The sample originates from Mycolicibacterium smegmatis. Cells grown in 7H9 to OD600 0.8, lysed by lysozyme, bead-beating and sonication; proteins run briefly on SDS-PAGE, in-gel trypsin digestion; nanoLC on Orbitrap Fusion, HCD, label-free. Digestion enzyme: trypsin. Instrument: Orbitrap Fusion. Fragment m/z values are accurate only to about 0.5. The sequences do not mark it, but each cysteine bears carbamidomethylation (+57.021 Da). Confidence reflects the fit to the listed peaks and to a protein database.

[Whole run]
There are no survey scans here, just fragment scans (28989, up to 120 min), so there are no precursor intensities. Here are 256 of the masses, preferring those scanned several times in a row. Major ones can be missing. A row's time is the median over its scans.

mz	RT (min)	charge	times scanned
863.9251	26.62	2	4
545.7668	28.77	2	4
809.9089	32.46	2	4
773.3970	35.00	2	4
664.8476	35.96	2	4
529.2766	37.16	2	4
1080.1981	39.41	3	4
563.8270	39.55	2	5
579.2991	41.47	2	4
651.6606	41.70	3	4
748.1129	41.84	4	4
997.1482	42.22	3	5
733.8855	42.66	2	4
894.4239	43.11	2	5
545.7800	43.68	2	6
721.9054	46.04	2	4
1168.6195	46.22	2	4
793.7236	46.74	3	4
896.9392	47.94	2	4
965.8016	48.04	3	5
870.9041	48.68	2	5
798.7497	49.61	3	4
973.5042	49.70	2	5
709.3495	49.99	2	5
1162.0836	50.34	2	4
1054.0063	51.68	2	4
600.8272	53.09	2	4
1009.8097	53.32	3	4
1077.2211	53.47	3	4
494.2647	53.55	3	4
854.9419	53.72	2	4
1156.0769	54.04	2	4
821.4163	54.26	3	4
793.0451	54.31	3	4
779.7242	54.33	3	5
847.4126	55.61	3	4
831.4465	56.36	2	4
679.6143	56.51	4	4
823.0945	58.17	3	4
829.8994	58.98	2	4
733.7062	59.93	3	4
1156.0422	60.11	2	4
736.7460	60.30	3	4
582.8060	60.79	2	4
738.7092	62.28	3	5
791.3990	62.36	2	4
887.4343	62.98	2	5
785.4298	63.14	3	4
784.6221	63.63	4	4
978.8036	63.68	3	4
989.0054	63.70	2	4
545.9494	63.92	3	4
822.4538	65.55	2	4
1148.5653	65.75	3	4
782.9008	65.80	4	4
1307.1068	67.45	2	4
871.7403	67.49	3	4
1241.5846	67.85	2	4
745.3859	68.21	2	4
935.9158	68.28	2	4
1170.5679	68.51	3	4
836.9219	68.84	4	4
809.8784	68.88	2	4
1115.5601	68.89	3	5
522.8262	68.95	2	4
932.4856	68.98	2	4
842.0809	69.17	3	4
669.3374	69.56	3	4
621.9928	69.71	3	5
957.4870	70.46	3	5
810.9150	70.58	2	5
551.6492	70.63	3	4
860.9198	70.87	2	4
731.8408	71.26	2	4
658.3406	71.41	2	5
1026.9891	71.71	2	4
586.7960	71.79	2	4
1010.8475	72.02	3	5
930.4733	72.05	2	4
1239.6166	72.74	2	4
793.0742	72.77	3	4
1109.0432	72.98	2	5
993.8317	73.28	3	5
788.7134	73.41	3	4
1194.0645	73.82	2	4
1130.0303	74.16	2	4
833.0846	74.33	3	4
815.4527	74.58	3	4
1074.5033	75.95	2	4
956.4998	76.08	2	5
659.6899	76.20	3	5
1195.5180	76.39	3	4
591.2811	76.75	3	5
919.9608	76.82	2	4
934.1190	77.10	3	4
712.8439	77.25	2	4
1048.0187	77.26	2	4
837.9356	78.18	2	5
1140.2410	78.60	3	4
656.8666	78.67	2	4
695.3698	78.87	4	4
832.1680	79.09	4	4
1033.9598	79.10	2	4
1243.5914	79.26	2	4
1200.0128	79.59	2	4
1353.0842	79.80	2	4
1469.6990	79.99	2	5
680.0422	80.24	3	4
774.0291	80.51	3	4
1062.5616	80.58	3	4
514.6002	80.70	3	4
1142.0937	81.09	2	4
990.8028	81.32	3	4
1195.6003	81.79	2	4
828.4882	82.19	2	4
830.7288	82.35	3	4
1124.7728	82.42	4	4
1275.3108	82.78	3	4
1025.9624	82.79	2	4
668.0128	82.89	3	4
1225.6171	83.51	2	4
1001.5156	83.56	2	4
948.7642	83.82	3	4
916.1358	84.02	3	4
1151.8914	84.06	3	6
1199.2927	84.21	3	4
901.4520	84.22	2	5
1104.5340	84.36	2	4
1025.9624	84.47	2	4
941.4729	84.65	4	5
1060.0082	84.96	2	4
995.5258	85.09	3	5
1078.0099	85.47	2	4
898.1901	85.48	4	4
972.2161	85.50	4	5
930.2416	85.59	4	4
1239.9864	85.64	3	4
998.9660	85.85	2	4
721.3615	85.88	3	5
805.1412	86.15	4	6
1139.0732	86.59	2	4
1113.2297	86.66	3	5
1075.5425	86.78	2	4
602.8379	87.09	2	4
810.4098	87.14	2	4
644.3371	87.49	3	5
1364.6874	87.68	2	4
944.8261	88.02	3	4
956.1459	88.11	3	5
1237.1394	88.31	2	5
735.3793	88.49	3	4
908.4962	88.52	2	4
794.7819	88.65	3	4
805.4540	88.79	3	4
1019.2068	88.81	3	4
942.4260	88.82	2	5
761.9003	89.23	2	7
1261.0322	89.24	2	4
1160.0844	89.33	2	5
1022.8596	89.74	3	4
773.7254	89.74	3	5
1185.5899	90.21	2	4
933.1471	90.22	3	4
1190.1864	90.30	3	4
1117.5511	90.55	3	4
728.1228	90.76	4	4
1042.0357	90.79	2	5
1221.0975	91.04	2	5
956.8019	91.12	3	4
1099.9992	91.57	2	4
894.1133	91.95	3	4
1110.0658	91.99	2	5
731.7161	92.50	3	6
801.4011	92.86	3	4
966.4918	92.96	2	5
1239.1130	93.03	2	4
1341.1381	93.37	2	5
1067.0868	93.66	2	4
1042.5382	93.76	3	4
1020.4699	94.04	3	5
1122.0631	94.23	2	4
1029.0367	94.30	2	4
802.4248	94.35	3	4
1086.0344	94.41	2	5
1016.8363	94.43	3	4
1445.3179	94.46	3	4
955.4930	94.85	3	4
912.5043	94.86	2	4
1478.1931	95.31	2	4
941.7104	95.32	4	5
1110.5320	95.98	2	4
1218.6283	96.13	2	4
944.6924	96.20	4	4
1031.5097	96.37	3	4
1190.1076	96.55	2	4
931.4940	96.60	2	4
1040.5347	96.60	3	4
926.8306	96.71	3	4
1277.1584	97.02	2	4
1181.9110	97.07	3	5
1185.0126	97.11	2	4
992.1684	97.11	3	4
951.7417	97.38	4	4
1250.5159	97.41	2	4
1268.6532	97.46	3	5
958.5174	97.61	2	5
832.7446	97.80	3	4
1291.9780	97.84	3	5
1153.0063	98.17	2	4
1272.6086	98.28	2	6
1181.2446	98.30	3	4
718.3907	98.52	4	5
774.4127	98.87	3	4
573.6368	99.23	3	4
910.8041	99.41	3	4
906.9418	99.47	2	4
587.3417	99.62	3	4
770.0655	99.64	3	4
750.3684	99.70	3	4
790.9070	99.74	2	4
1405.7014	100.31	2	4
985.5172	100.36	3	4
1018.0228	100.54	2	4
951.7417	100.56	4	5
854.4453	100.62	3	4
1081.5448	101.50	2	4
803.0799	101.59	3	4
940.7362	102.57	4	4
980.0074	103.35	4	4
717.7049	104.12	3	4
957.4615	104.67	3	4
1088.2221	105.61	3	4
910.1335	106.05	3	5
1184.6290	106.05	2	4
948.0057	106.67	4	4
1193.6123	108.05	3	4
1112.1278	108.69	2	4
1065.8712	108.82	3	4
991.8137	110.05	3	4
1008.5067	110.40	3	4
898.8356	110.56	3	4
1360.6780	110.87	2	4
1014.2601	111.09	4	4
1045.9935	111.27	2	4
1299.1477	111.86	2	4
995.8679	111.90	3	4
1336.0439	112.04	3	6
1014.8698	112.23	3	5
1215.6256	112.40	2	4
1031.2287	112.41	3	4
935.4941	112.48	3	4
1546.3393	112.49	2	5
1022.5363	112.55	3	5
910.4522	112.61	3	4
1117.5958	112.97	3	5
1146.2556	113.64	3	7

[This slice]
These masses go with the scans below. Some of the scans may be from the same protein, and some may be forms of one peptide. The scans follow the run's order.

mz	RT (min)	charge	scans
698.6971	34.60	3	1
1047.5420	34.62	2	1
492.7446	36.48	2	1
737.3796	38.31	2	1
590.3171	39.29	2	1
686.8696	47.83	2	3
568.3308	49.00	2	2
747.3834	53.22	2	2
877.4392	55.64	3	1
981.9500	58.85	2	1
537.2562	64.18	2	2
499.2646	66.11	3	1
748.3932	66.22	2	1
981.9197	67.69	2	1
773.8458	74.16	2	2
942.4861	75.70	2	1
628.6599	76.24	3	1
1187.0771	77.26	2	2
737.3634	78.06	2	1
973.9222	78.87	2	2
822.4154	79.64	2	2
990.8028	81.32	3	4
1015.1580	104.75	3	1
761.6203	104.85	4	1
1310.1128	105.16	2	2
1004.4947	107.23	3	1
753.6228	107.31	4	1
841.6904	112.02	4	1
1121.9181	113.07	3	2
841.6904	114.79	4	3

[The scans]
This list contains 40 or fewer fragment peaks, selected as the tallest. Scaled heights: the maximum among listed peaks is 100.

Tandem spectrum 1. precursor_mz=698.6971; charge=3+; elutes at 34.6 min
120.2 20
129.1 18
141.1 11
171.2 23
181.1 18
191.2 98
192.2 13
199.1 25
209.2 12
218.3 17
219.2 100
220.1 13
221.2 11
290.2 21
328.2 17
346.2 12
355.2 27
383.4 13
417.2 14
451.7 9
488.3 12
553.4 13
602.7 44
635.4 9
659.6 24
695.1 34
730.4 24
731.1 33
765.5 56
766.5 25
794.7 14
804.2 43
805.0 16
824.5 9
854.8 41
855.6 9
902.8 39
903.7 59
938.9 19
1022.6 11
Best match: AFAPTFAASAEKHPDVVHAK [0.99]
Labelled peaks: [(120.2, "immonium F"), (129.1, "y1-H2O"), (191.2, "a2"), (218.3, "y2"), (219.2, "b2"), (290.2, "b3"), (355.2, "y3"), (383.4, "y7^2"), (488.3, "b5"), (553.4, "y5"), (602.7, "y17^3"), (635.4, "b6"), (659.6, "y12^2"), (695.1, "y13^2"), (730.4, "y14^2"), (765.5, "y7"), (766.5, "y7 13C"), (804.2, "y15^2"), (854.8, "y16^2"), (902.8, "y17^2 or y8"), (938.9, "y18^2 or b18^2")]

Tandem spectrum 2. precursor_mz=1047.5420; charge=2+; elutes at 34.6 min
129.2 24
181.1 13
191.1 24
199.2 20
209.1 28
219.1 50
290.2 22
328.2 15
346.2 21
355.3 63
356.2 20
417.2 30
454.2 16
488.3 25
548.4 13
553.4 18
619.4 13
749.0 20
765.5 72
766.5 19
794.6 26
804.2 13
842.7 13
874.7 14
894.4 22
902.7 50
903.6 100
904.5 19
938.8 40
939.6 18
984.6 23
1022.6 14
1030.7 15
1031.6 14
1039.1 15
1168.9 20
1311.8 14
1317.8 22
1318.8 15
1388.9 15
Same neutral mass as scan 1, in a different charge state and at about the same time. The peaks in common include scan 1's b2, b3, b5, y3, y5, y7 and y15^2.
Best match: AFAPTFAASAEKHPDVVHAK [0.99]
Labelled peaks: [(129.2, "y1-H2O"), (191.1, "a2"), (219.1, "b2"), (290.2, "b3"), (355.3, "y3"), (356.2, "y3 13C"), (454.2, "y4"), (488.3, "b5"), (553.4, "y5"), (765.5, "y7"), (766.5, "y7 13C"), (804.2, "y15^2"), (902.7, "y17^2 or y8"), (938.8, "y18^2"), (1030.7, "y9"), (1311.8, "b13-H2O"), (1317.8, "y12"), (1318.8, "y12 13C"), (1388.9, "y13")]

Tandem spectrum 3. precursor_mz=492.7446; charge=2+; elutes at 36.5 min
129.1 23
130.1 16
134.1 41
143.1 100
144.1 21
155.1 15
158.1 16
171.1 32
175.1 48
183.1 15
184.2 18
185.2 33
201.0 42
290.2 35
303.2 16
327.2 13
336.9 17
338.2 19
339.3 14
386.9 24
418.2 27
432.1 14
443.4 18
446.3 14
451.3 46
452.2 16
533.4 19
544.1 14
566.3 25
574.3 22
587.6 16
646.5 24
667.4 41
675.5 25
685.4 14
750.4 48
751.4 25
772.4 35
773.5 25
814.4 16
Best match: GIM[Oxidation]TDLYR [0.99]
Labelled peaks: [(143.1, "a2"), (158.1, "y1-NH3"), (171.1, "b2"), (175.1, "y1"), (290.2, "a3"), (338.2, "y2"), (451.3, "y3"), (452.2, "y3 13C"), (566.3, "y4"), (667.4, "y5"), (814.4, "y6")]

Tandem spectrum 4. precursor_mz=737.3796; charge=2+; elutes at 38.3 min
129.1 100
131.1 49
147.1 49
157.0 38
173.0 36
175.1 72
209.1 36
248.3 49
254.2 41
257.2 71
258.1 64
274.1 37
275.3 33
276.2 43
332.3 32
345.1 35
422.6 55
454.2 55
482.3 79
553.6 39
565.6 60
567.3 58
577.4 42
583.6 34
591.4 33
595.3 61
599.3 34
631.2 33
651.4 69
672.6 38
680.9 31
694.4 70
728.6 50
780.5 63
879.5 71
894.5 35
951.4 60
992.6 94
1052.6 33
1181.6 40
Best match: LCAHLVEAGTFQK [0.99]
Labelled peaks: [(129.1, "y1-H2O"), (147.1, "y1"), (257.2, "y2-H2O"), (274.1, "b2"), (345.1, "b3"), (482.3, "b4"), (565.6, "y10^2"), (567.3, "a5"), (595.3, "b5"), (651.4, "y6"), (680.9, "y12^2"), (694.4, "b6"), (728.6, "p-H2O^2"), (780.5, "y7"), (879.5, "y8"), (894.5, "b8"), (951.4, "b9"), (992.6, "y9"), (1052.6, "b10"), (1181.6, "b11-H2O")]

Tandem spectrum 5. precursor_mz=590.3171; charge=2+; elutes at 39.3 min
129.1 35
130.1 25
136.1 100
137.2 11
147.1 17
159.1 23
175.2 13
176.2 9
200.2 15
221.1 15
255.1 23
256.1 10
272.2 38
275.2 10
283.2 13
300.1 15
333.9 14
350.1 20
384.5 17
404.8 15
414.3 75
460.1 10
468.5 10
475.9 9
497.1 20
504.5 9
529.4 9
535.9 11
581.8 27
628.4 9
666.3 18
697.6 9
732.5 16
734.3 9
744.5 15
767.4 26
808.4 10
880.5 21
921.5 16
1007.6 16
Best match: WLLTHDPAAR [0.99]
Labelled peaks: [(175.2, "y1"), (272.2, "a2"), (300.1, "b2"), (333.9, "y6^2"), (414.3, "y4"), (529.4, "y5"), (666.3, "y6"), (767.4, "y7"), (880.5, "y8")]

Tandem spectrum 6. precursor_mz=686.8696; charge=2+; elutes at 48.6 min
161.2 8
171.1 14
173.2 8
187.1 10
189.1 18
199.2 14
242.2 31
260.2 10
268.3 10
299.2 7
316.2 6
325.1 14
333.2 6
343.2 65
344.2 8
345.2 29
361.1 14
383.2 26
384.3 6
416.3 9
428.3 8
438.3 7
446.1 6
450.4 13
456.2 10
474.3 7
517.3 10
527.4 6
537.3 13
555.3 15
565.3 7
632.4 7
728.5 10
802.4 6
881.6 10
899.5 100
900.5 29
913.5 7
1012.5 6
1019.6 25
Best match: TSATIPGLDTAPTK [0.99]
Labelled peaks: [(161.2, "a2"), (171.1, "b2-H2O"), (189.1, "b2"), (242.2, "b3-H2O"), (260.2, "b3"), (333.2, "a4"), (343.2, "b4-H2O"), (345.2, "y3"), (361.1, "b4"), (416.3, "y4"), (450.4, "y9^2"), (456.2, "b5-H2O"), (474.3, "b5"), (517.3, "y5"), (632.4, "y6"), (728.5, "y7-NH3"), (802.4, "y8"), (899.5, "y9"), (900.5, "y9 13C"), (1012.5, "y10")]

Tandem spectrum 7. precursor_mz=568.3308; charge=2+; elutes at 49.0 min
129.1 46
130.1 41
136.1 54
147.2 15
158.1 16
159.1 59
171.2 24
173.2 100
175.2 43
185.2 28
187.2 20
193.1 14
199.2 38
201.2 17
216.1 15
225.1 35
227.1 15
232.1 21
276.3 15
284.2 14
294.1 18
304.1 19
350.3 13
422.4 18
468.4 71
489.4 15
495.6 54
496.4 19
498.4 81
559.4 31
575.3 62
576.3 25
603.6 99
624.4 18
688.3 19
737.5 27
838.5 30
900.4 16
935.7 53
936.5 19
Best match: SIPTLMAFKK [0.98]
Labelled peaks: [(129.1, "y1-H2O"), (147.2, "y1"), (173.2, "a2"), (201.2, "b2"), (422.4, "y3"), (468.4, "y8^2"), (495.6, "b9^2"), (559.4, "p-H2O^2"), (624.4, "y5"), (737.5, "y6"), (838.5, "y7"), (935.7, "y8"), (936.5, "y8 13C")]

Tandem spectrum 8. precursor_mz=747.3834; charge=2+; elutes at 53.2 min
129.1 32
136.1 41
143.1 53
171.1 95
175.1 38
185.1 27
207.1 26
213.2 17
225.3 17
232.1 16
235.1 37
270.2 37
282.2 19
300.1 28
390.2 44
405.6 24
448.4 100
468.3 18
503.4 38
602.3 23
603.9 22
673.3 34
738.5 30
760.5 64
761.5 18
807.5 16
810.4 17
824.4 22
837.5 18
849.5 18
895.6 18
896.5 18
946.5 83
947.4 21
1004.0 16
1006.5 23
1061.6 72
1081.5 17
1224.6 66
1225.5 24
Best match: AVVYDGEGTVLGTGR [0.99]
Labelled peaks: [(136.1, "immonium Y"), (143.1, "a2"), (171.1, "b2"), (175.1, "y1"), (232.1, "y2"), (270.2, "b3"), (390.2, "y4"), (503.4, "y5"), (602.3, "y6"), (603.9, "y12-H2O^2"), (738.5, "p-H2O^2"), (760.5, "y8"), (761.5, "y8 13C"), (946.5, "y10"), (947.4, "y10 13C"), (1061.6, "y11"), (1224.6, "y12"), (1225.5, "y12 13C")]

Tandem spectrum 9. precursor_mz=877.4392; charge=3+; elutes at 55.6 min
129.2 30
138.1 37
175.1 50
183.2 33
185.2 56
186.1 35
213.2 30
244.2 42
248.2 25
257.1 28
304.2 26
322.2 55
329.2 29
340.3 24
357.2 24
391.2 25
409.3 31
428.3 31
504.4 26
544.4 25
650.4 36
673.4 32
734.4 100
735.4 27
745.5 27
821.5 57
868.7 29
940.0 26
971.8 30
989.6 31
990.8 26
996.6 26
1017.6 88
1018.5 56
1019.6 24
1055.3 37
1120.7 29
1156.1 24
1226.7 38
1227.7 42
Best match: ALHSIGAPLEPGQKDVPWPCNDTK [0.90]
Labelled peaks: [(129.2, "y1-H2O"), (185.2, "b2"), (248.2, "y2"), (304.2, "b3-H2O"), (322.2, "b3"), (391.2, "b4-H2O"), (409.3, "b4"), (504.4, "b5-H2O"), (650.4, "b7"), (734.4, "y6"), (735.4, "y6 13C"), (821.5, "y14^2"), (940.0, "b18-H2O^2"), (989.6, "b10"), (1017.6, "y8"), (1018.5, "y8 13C"), (1055.3, "y19^2")]

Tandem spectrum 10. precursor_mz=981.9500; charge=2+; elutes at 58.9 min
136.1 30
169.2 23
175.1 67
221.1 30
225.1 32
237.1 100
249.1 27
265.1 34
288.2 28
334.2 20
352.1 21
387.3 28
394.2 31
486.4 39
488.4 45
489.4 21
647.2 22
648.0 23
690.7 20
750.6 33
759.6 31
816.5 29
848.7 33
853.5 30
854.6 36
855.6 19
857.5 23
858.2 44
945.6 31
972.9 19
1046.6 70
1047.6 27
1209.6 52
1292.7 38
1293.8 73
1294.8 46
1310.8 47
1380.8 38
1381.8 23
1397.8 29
Best match: TYDDASTYTENTDVVIR [0.99]
Labelled peaks: [(136.1, "immonium Y"), (175.1, "y1"), (237.1, "a2"), (265.1, "b2"), (288.2, "y2"), (352.1, "a3"), (387.3, "y3"), (486.4, "y4"), (816.5, "y7"), (945.6, "y8"), (972.9, "p-H2O^2"), (1046.6, "y9"), (1047.6, "y9 13C"), (1209.6, "y10"), (1310.8, "y11"), (1380.8, "y12-NH3"), (1381.8, "y12-NH3 13C"), (1397.8, "y12")]

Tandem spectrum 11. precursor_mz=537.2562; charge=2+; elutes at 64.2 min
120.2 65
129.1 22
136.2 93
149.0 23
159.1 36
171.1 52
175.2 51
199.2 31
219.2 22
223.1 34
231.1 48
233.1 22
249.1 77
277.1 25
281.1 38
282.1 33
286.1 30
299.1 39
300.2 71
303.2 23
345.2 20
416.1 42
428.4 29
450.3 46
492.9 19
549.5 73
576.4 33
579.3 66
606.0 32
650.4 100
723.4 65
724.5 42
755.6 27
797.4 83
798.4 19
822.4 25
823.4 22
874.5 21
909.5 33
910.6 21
Best match: EFFAEFQR [0.99]
Labelled peaks: [(120.2, "immonium F"), (175.2, "y1"), (249.1, "a2"), (277.1, "b2"), (286.1, "y2-NH3"), (303.2, "y2"), (450.3, "y3"), (579.3, "y4"), (650.4, "y5"), (797.4, "y6"), (798.4, "y6 13C")]

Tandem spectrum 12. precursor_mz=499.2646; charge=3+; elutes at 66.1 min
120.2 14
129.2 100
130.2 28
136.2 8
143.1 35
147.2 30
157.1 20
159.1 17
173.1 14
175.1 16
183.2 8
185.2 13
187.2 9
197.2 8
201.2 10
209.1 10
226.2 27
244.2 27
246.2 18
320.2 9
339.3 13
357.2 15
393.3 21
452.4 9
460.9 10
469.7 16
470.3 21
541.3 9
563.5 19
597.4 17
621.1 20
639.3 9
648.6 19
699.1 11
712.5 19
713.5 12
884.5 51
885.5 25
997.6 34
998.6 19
Best match: AALDKLGDDGFFVK [0.99]
Labelled peaks: [(120.2, "immonium F"), (129.2, "y1-H2O"), (143.1, "b2"), (147.2, "y1"), (197.2, "y3^2"), (246.2, "y2"), (393.3, "y3"), (563.5, "y10^2"), (597.4, "y5"), (621.1, "y11^2"), (712.5, "y6"), (713.5, "y6 13C"), (884.5, "y8"), (885.5, "y8 13C"), (997.6, "y9"), (998.6, "y9 13C")]

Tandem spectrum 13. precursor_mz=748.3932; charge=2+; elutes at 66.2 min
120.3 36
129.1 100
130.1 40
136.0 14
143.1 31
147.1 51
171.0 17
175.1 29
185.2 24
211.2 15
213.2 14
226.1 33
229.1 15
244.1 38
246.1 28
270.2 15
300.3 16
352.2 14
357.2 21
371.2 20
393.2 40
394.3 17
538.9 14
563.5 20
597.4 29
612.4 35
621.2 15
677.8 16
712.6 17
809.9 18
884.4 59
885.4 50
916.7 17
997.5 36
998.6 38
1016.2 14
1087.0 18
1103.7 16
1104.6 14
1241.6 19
Same neutral mass as scan 12, in a different charge state and at about the same time. The peaks in common include scan 12's b2, y1, y2, y3, y5, y8, y9 and y10^2.
Best match: AALDKLGDDGFFVK [0.99]
Labelled peaks: [(120.3, "immonium F"), (129.1, "y1-H2O"), (143.1, "b2"), (147.1, "y1"), (229.1, "y2-NH3"), (246.1, "y2"), (371.2, "b4"), (393.2, "y3"), (563.5, "y10^2"), (597.4, "y5"), (612.4, "b6"), (884.4, "y8"), (997.5, "y9"), (1103.7, "b11"), (1104.6, "b11 13C")]

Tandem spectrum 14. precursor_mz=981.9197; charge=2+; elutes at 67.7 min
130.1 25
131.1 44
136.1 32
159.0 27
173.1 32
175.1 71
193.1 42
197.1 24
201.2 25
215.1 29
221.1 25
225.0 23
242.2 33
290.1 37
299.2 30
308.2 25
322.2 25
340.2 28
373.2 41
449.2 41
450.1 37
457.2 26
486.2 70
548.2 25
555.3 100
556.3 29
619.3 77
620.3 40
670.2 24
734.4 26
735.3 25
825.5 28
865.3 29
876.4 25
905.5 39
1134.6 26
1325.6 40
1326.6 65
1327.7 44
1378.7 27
Best match: EIDAGPTNNWMDPAEM[Oxidation]R [0.90]
Labelled peaks: [(159.0, "immonium W"), (175.1, "y1"), (215.1, "a2"), (225.0, "b2-H2O"), (322.2, "y2"), (340.2, "b3-H2O"), (486.2, "b5"), (555.3, "a6"), (619.3, "y5"), (620.3, "y5 13C"), (734.4, "y6"), (865.3, "y7"), (1326.6, "b12-H2O"), (1327.7, "b12-H2O 13C")]

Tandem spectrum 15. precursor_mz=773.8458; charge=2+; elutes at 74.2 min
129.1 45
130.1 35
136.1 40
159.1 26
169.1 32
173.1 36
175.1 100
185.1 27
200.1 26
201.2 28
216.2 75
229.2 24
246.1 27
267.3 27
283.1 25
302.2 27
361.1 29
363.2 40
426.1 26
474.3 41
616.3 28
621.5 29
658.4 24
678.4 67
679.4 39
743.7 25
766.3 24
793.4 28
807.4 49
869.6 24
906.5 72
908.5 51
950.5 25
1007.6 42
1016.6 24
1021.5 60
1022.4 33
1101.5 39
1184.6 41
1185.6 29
Best match: SQM[Oxidation]YDVEGFLADR [0.99]
Labelled peaks: [(136.1, "immonium Y"), (175.1, "y1"), (216.2, "b2"), (361.1, "y3"), (363.2, "b3"), (474.3, "y4"), (621.5, "y5"), (678.4, "y6"), (807.4, "y7"), (906.5, "y8"), (1021.5, "y9"), (1022.4, "y9 13C"), (1184.6, "y10"), (1185.6, "y10 13C")]

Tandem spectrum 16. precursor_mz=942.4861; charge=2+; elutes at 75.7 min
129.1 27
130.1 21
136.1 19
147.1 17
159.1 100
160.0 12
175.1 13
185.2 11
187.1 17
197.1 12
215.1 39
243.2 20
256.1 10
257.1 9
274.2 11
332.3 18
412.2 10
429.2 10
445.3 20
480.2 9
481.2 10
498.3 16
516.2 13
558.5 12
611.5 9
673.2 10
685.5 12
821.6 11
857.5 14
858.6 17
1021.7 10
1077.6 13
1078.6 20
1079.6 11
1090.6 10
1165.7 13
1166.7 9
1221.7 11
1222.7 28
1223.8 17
Best match: EIWSFGSGYGGNALLGKK [0.99]
Labelled peaks: [(129.1, "y1-H2O"), (136.1, "immonium Y"), (147.1, "y1"), (159.1, "immonium W"), (215.1, "a2"), (243.2, "b2"), (332.3, "y3"), (412.2, "b3-NH3"), (429.2, "b3"), (445.3, "y4"), (498.3, "b4-H2O"), (516.2, "b4"), (558.5, "y5"), (611.5, "y6-H2O or y13^2"), (821.6, "y16^2"), (857.5, "y9"), (1077.6, "y11"), (1221.7, "y13")]

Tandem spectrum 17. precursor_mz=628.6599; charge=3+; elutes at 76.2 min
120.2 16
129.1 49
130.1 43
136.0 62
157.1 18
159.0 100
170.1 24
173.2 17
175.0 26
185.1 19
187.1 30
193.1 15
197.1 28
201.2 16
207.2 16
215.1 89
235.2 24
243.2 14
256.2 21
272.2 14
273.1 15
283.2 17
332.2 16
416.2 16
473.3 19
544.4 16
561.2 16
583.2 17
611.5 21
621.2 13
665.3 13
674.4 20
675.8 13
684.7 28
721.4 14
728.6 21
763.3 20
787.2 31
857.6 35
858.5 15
Same neutral mass as scan 16, in a different charge state. Shared peaks include that scan's b2, y3 and y9.
Best match: EIWSFGSGYGGNALLGKK [0.90]
Labelled peaks: [(120.2, "immonium F"), (129.1, "y1-H2O"), (136.0, "immonium Y"), (159.0, "immonium W"), (215.1, "a2"), (243.2, "b2"), (332.2, "y3"), (583.2, "y12^2"), (611.5, "y13^2 or y6-H2O"), (728.6, "y15^2"), (857.6, "y9"), (858.5, "y9 13C")]

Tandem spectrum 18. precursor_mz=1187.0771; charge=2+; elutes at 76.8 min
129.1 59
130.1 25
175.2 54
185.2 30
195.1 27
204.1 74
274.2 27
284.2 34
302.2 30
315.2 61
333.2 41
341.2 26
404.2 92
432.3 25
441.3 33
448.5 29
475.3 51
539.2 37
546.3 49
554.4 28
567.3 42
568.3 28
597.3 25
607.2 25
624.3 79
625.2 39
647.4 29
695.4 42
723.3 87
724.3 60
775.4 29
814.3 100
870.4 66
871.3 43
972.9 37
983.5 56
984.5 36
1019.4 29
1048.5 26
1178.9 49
Best match: DWQHGVFIGATLGSEQTAAAEGK [0.99]
Labelled peaks: [(129.1, "y1-H2O"), (204.1, "y2"), (274.2, "a2"), (302.2, "b2"), (333.2, "y3"), (404.2, "y4"), (475.3, "y5"), (539.2, "a4"), (546.3, "y6"), (567.3, "b4"), (607.2, "b5-NH3"), (624.3, "b5"), (625.2, "b5 13C"), (647.4, "y7"), (695.4, "a6"), (723.3, "b6"), (775.4, "y8"), (870.4, "b7"), (871.3, "b7 13C"), (983.5, "b8"), (984.5, "b8 13C"), (1048.5, "y11")]

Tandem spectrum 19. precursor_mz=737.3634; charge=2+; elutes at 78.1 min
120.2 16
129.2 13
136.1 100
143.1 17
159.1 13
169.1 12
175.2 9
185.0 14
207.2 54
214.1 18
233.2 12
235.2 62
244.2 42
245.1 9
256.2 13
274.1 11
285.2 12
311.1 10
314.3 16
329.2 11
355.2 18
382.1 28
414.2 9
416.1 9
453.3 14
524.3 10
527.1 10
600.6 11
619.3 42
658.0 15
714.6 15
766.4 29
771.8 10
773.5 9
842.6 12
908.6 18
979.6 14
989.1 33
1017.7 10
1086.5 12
Best match: AYFIAAAFPSACGK [0.90]
Labelled peaks: [(120.2, "immonium F"), (129.2, "y1-H2O"), (136.1, "immonium Y"), (207.2, "a2"), (235.2, "b2"), (382.1, "b3"), (619.3, "y6"), (766.4, "y7"), (908.6, "y9"), (979.6, "y10")]

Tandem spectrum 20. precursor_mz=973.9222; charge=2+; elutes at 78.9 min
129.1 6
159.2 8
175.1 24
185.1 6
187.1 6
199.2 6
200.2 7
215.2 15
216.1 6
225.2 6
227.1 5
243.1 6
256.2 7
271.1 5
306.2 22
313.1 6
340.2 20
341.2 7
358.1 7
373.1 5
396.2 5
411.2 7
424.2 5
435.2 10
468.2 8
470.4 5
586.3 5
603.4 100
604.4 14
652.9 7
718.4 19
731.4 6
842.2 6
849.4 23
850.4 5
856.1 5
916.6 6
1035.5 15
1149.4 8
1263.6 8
Relative to scan 14, this peptide measures about 16.00 Da lighter. The peaks in common include that scan's y1. Shifted by that mass: that scan's y2 to 306.2, y5 to 603.4, y6 to 718.4, y7 to 849.4.
Best match: EIDAGPTNNWMDPAEMR [0.99]
Labelled peaks: [(159.2, "immonium W"), (175.1, "y1"), (215.2, "a2"), (225.2, "b2-H2O"), (243.1, "b2"), (306.2, "y2"), (340.2, "b3-H2O"), (358.1, "b3"), (411.2, "b4-H2O"), (435.2, "y3"), (468.2, "b5-H2O"), (586.3, "y5-NH3"), (603.4, "y5"), (604.4, "y5 13C"), (718.4, "y6"), (731.4, "y12^2"), (849.4, "y7"), (850.4, "y7 13C"), (1035.5, "y8"), (1149.4, "y9"), (1263.6, "y10")]

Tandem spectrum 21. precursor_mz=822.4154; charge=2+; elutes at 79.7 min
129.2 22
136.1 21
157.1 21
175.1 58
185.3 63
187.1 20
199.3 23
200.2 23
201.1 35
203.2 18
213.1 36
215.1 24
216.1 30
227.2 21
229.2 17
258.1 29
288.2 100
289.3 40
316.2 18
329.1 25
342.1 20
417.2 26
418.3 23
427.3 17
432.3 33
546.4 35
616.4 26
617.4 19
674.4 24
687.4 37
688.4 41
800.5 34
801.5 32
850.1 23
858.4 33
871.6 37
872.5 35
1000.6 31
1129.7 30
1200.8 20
Best match: VDTEAEQALAAAADIR [0.99]
Labelled peaks: [(157.1, "y1-H2O"), (175.1, "y1"), (187.1, "a2"), (215.1, "b2"), (288.2, "y2"), (316.2, "b3"), (417.2, "a4"), (427.3, "b4-H2O or y9-H2O^2"), (616.4, "y6"), (687.4, "y7"), (800.5, "y8"), (871.6, "y9")]

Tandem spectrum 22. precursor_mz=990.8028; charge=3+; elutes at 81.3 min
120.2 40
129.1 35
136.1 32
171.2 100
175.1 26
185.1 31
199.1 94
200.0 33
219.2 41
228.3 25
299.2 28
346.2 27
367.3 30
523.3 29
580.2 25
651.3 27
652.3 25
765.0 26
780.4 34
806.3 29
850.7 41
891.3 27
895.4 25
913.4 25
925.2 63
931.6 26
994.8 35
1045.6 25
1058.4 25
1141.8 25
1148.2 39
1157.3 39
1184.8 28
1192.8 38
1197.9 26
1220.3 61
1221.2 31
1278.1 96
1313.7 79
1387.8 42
Best match: VVFADGSDEEYERLCAHLVEAGTFQK [0.90]
Labelled peaks: [(120.2, "immonium F"), (129.1, "y1-H2O"), (136.1, "immonium Y"), (171.2, "a2"), (199.1, "b2"), (346.2, "b3"), (523.3, "y4"), (580.2, "y5"), (651.3, "y6"), (780.4, "y7"), (806.3, "b14^2"), (850.7, "b23^3"), (925.2, "y24^3"), (1148.2, "y19^2"), (1220.3, "y21^2")]

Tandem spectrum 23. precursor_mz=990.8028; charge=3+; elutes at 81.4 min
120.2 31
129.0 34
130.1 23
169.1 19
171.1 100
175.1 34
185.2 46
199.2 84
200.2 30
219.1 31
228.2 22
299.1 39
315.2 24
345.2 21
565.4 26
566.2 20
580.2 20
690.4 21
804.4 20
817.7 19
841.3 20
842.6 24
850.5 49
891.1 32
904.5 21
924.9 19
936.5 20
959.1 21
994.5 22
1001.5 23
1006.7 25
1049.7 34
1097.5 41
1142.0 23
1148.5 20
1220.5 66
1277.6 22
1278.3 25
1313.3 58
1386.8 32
The same precursor as scan 22 and at about the same time. Shared peaks include that scan's b2, b23^3, y5, y19^2, y21^2 and y24^3.
Best match: VVFADGSDEEYERLCAHLVEAGTFQK [0.90]
Labelled peaks: [(120.2, "immonium F"), (129.0, "y1-H2O"), (171.1, "a2"), (199.2, "b2"), (565.4, "y10^2"), (580.2, "y5"), (850.5, "b23^3"), (924.9, "y24^3"), (1049.7, "b10"), (1148.5, "y19^2"), (1220.5, "y21^2"), (1277.6, "y22^2"), (1313.3, "y23^2"), (1386.8, "y24^2")]

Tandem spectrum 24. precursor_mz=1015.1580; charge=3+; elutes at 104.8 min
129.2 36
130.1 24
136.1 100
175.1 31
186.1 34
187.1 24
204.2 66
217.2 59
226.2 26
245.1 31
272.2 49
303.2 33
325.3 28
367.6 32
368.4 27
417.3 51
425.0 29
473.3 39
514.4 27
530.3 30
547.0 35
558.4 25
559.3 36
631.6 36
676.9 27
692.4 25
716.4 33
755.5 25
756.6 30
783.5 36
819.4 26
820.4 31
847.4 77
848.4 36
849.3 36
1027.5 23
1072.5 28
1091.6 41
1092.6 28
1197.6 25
Best match: RDPM[Oxidation]AM[Oxidation]LPFLGYNVGDYFAHWINVGK [0.90]
Labelled peaks: [(129.2, "a1"), (136.1, "immonium Y"), (186.1, "y2-H2O"), (204.2, "y2"), (272.2, "b2"), (303.2, "y3"), (417.3, "y4"), (530.3, "y5"), (631.6, "b11^2"), (716.4, "y6"), (819.4, "b14^2 or a7"), (847.4, "b7"), (848.4, "b7 13C"), (1091.6, "b9"), (1092.6, "b9 13C")]

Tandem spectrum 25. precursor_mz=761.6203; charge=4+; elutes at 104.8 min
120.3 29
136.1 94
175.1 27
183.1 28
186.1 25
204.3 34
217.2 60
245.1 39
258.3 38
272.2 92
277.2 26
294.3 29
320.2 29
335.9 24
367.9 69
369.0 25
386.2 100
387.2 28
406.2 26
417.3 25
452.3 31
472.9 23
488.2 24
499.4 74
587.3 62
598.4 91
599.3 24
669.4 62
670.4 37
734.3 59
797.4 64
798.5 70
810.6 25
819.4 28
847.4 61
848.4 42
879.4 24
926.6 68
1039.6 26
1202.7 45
The same neutral mass as scan 24, in a different charge state and at about the same time. Recurring here: that scan's b2, b7, y2 and y4.
Best match: RDPM[Oxidation]AM[Oxidation]LPFLGYNVGDYFAHWINVGK [0.90]
Labelled peaks: [(120.3, "immonium F"), (136.1, "immonium Y"), (186.1, "y2-H2O"), (204.3, "y2"), (272.2, "b2"), (294.3, "b5^2"), (367.9, "b6^2"), (417.3, "y4"), (472.9, "b8^2"), (488.2, "a4"), (587.3, "b5"), (734.3, "b6"), (810.6, "y14^2 or b14-H2O^2"), (819.4, "b14^2 or a7"), (847.4, "b7"), (848.4, "b7 13C")]

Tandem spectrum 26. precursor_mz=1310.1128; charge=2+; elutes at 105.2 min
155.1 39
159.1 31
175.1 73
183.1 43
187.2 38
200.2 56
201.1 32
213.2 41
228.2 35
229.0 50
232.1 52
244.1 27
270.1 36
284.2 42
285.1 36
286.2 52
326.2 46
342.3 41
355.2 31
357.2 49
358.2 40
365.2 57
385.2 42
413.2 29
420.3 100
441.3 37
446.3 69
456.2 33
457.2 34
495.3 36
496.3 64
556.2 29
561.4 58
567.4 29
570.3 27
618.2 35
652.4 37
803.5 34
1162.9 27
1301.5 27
Best match: QVGPMVGSFDAGYGTWYLEDTIGR [0.90]
Labelled peaks: [(159.1, "immonium W"), (175.1, "y1"), (200.2, "a2"), (228.2, "b2"), (232.1, "y2"), (446.3, "y4"), (495.3, "b5-H2O"), (561.4, "y5"), (803.5, "y7")]

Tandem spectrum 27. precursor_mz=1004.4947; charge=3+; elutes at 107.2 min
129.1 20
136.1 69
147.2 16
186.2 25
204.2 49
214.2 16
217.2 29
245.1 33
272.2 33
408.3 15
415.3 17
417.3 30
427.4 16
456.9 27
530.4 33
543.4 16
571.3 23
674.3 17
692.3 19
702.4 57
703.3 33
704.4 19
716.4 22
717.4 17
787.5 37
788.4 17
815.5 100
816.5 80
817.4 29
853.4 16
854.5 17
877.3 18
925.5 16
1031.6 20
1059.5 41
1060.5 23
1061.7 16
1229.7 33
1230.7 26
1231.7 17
Relative to scan 25, the neutral mass is about 31.99 Da lighter. Recurring here: that scan's b2, y2 and y4. Shifted by that mass, divided by the ion's charge: that scan's b6 to 702.4, b7 to 815.5, b8^2 to 456.9.
Best match: RDPMAMLPFLGYNVGDYFAHWINVGK [0.99]
Labelled peaks: [(129.1, "a1 or y1-H2O"), (136.1, "immonium Y"), (147.2, "y1"), (186.2, "y2-H2O"), (204.2, "y2"), (272.2, "b2"), (408.3, "b7^2"), (417.3, "y4"), (427.4, "y7^2"), (456.9, "b8^2"), (530.4, "y5"), (543.4, "a5"), (571.3, "b5"), (674.3, "a6"), (702.4, "b6"), (703.3, "b6 13C"), (716.4, "y6"), (787.5, "a7"), (815.5, "b7"), (853.4, "y7"), (1031.6, "a9"), (1059.5, "b9"), (1060.5, "b9 13C"), (1229.7, "b11"), (1230.7, "b11 13C")]

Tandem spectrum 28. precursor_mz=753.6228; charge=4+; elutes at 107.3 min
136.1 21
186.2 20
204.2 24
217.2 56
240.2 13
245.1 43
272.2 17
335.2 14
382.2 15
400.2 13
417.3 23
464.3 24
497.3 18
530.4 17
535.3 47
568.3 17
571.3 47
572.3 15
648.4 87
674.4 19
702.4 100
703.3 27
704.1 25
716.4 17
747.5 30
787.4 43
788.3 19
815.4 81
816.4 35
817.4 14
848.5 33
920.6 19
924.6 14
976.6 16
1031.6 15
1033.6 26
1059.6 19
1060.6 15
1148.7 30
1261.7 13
The same neutral mass as scan 27, in a different charge state and at about the same time. The peaks in common include scan 27's b2, b5, b6, b7, b9, y2, y4 and y6.
Best match: RDPMAMLPFLGYNVGDYFAHWINVGK [0.90]
Labelled peaks: [(136.1, "immonium Y"), (186.2, "y2-H2O"), (204.2, "y2"), (272.2, "b2"), (400.2, "y4-NH3"), (417.3, "y4"), (530.4, "y5 or b9^2"), (571.3, "b5"), (572.3, "b5 13C"), (674.4, "a6"), (702.4, "b6"), (703.3, "b6 13C"), (716.4, "y6"), (815.4, "b7"), (816.4, "b7 13C"), (920.6, "y16^2"), (924.6, "y8"), (1031.6, "a9"), (1059.6, "b9"), (1060.6, "b9 13C"), (1148.7, "b20^2")]

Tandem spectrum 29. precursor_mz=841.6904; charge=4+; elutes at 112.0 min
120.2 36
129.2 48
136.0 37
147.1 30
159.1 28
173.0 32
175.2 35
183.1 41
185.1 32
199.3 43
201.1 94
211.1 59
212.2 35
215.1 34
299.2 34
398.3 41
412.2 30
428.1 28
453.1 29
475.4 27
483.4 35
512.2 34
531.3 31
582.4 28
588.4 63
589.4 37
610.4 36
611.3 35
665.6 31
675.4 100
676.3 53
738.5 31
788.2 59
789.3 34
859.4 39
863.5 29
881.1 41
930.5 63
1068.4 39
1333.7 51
Best match: AELPLIEEWFEFVGEKLPTGLKDEFDALK [0.90]
Labelled peaks: [(120.2, "immonium F"), (129.2, "y1-H2O"), (147.1, "y1"), (159.1, "immonium W"), (173.0, "a2"), (183.1, "b2-H2O"), (201.1, "b2"), (428.1, "y4-H2O"), (483.4, "y8^2"), (788.2, "y14^2"), (881.1, "y16^2"), (930.5, "y17^2"), (1068.4, "y19^2"), (1333.7, "y12")]

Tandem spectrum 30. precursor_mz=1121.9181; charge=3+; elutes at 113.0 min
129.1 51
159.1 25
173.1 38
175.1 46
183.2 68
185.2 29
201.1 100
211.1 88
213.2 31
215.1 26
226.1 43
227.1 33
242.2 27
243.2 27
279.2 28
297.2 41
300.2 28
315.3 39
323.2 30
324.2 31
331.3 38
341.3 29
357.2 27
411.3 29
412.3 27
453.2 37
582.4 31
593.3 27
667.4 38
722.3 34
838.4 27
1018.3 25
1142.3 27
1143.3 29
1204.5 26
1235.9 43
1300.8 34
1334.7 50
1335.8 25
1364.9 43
Best match: AELPLIEEWFEFVGEKLPTGLKDEFDALK [0.90]
Labelled peaks: [(129.1, "y1-H2O"), (159.1, "immonium W"), (173.1, "a2"), (183.2, "b2-H2O"), (201.1, "b2"), (242.2, "y2-H2O"), (297.2, "y5^2"), (331.3, "y3"), (411.3, "b4"), (593.3, "y5"), (667.4, "y12^2"), (722.3, "y6"), (1142.3, "y20^2")]

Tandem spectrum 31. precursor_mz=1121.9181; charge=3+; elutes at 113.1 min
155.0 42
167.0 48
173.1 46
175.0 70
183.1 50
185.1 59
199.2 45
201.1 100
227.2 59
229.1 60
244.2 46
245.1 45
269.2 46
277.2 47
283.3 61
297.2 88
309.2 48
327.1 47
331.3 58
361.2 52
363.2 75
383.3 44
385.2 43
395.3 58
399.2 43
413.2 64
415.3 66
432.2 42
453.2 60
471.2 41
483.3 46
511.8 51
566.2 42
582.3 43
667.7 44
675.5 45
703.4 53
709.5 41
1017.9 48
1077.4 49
Best match: AELPLIEEWFEFVGEKLPTGLKDEFDALK [0.60]
Labelled peaks: [(173.1, "a2"), (201.1, "b2"), (331.3, "y3"), (1017.9, "y26^3")]

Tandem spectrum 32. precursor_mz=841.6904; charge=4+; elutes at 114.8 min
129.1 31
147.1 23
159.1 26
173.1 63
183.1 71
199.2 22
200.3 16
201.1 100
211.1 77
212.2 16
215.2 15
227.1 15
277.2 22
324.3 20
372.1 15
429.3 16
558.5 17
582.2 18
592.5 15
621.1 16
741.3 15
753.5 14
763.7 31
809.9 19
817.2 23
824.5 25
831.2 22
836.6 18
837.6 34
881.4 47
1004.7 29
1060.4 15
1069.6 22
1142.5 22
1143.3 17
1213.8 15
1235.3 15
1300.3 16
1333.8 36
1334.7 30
Same precursor as scan 29, but 3 min later. The peaks in common include scan 29's b2, y1, y12 and y16^2.
Best match: AELPLIEEWFEFVGEKLPTGLKDEFDALK [0.90]
Labelled peaks: [(129.1, "y1-H2O"), (147.1, "y1"), (159.1, "immonium W"), (173.1, "a2"), (183.1, "b2-H2O"), (201.1, "b2"), (429.3, "y4-NH3"), (621.1, "y17^3"), (831.2, "b14^2"), (881.4, "y16^2"), (1142.5, "y20^2"), (1235.3, "y21^2"), (1333.8, "y12"), (1334.7, "y12 13C")]

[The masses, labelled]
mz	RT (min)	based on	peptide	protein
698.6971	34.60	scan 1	AFAPTFAASAEKHPDVVHAK	trx
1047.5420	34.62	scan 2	AFAPTFAASAEKHPDVVHAK	trx
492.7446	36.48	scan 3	GIM[Oxidation]TDLYR	pckG
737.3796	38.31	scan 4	LCAHLVEAGTFQK	pckG
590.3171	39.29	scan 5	WLLTHDPAAR	Carbohydrate kinase FGGY (I7F889)
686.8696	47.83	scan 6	TSATIPGLDTAPTK	pckG
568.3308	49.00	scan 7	SIPTLMAFKK	trx
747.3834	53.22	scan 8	AVVYDGEGTVLGTGR	Carbohydrate kinase FGGY (I7F889)
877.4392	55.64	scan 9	ALHSIGAPLEPGQKDVPWPCNDTK	pckG
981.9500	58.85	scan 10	TYDDASTYTENTDVVIR	Methyltransferase type 11 (I7G4F7)
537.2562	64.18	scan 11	EFFAEFQR	HpcH/HpaI aldolase/citrate lyase family protein, putative (A0QVR7)
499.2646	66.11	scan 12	AALDKLGDDGFFVK	pckG
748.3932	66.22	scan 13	AALDKLGDDGFFVK	pckG
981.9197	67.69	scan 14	EIDAGPTNNWMDPAEM[Oxidation]R	pckG
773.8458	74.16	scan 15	SQM[Oxidation]YDVEGFLADR	Methyltransferase type 11 (I7G4F7)
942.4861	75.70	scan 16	EIWSFGSGYGGNALLGKK	pckG
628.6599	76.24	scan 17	EIWSFGSGYGGNALLGKK	pckG
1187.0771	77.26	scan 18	DWQHGVFIGATLGSEQTAAAEGK	pckG
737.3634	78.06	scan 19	AYFIAAAFPSACGK	pckG
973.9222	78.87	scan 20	EIDAGPTNNWMDPAEMR	pckG
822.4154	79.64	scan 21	VDTEAEQALAAAADIR	trx
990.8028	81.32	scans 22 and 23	VVFADGSDEEYERLCAHLVEAGTFQK	pckG
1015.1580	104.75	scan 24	RDPM[Oxidation]AM[Oxidation]LPFLGYNVGDYFAHWINVGK	pckG
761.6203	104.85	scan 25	RDPM[Oxidation]AM[Oxidation]LPFLGYNVGDYFAHWINVGK	pckG
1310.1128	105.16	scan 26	QVGPMVGSFDAGYGTWYLEDTIGR	1,4-Dihydroxy-2-naphthoate synthase (I7FP41)
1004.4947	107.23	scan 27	RDPMAMLPFLGYNVGDYFAHWINVGK	pckG
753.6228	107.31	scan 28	RDPMAMLPFLGYNVGDYFAHWINVGK	pckG
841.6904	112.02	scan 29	AELPLIEEWFEFVGEKLPTGLKDEFDALK	pckG
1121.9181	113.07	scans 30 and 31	AELPLIEEWFEFVGEKLPTGLKDEFDALK	pckG
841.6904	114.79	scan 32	AELPLIEEWFEFVGEKLPTGLKDEFDALK	pckG

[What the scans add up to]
- Scans 1, 2, 7 and 21: 3 peptides of Thioredoxin (trx, A0QX15). These scans cover residues 35-80 of its 124 residues.
- Scans 3, 4, 6, 9, 12, 13, 14, 16, 17, 18, 19, 20, 22, 23, 24, 25, 27, 28, 29, 30 and 32: 12 peptides of Phosphoenolpyruvate carboxykinase [GTP] (pckG, A0QP32). These scans cover residues 2-15, 35-60, 93-117, 165-202, 212-229, 262-275, 432-454, 460-485 and 573-601 of its 608 residues. Scan 31 may belong here too.
- Scans 5 and 8: 2 peptides of Carbohydrate kinase FGGY (MSMEI_1337, I7F889). These scans cover residues 48-62 and 168-177 of its 448 residues.
- Scans 10 and 15: 2 peptides of Methyltransferase type 11 (MSMEI_4029, I7G4F7). These scans cover residues 39-51 and 207-223 of its 293 residues.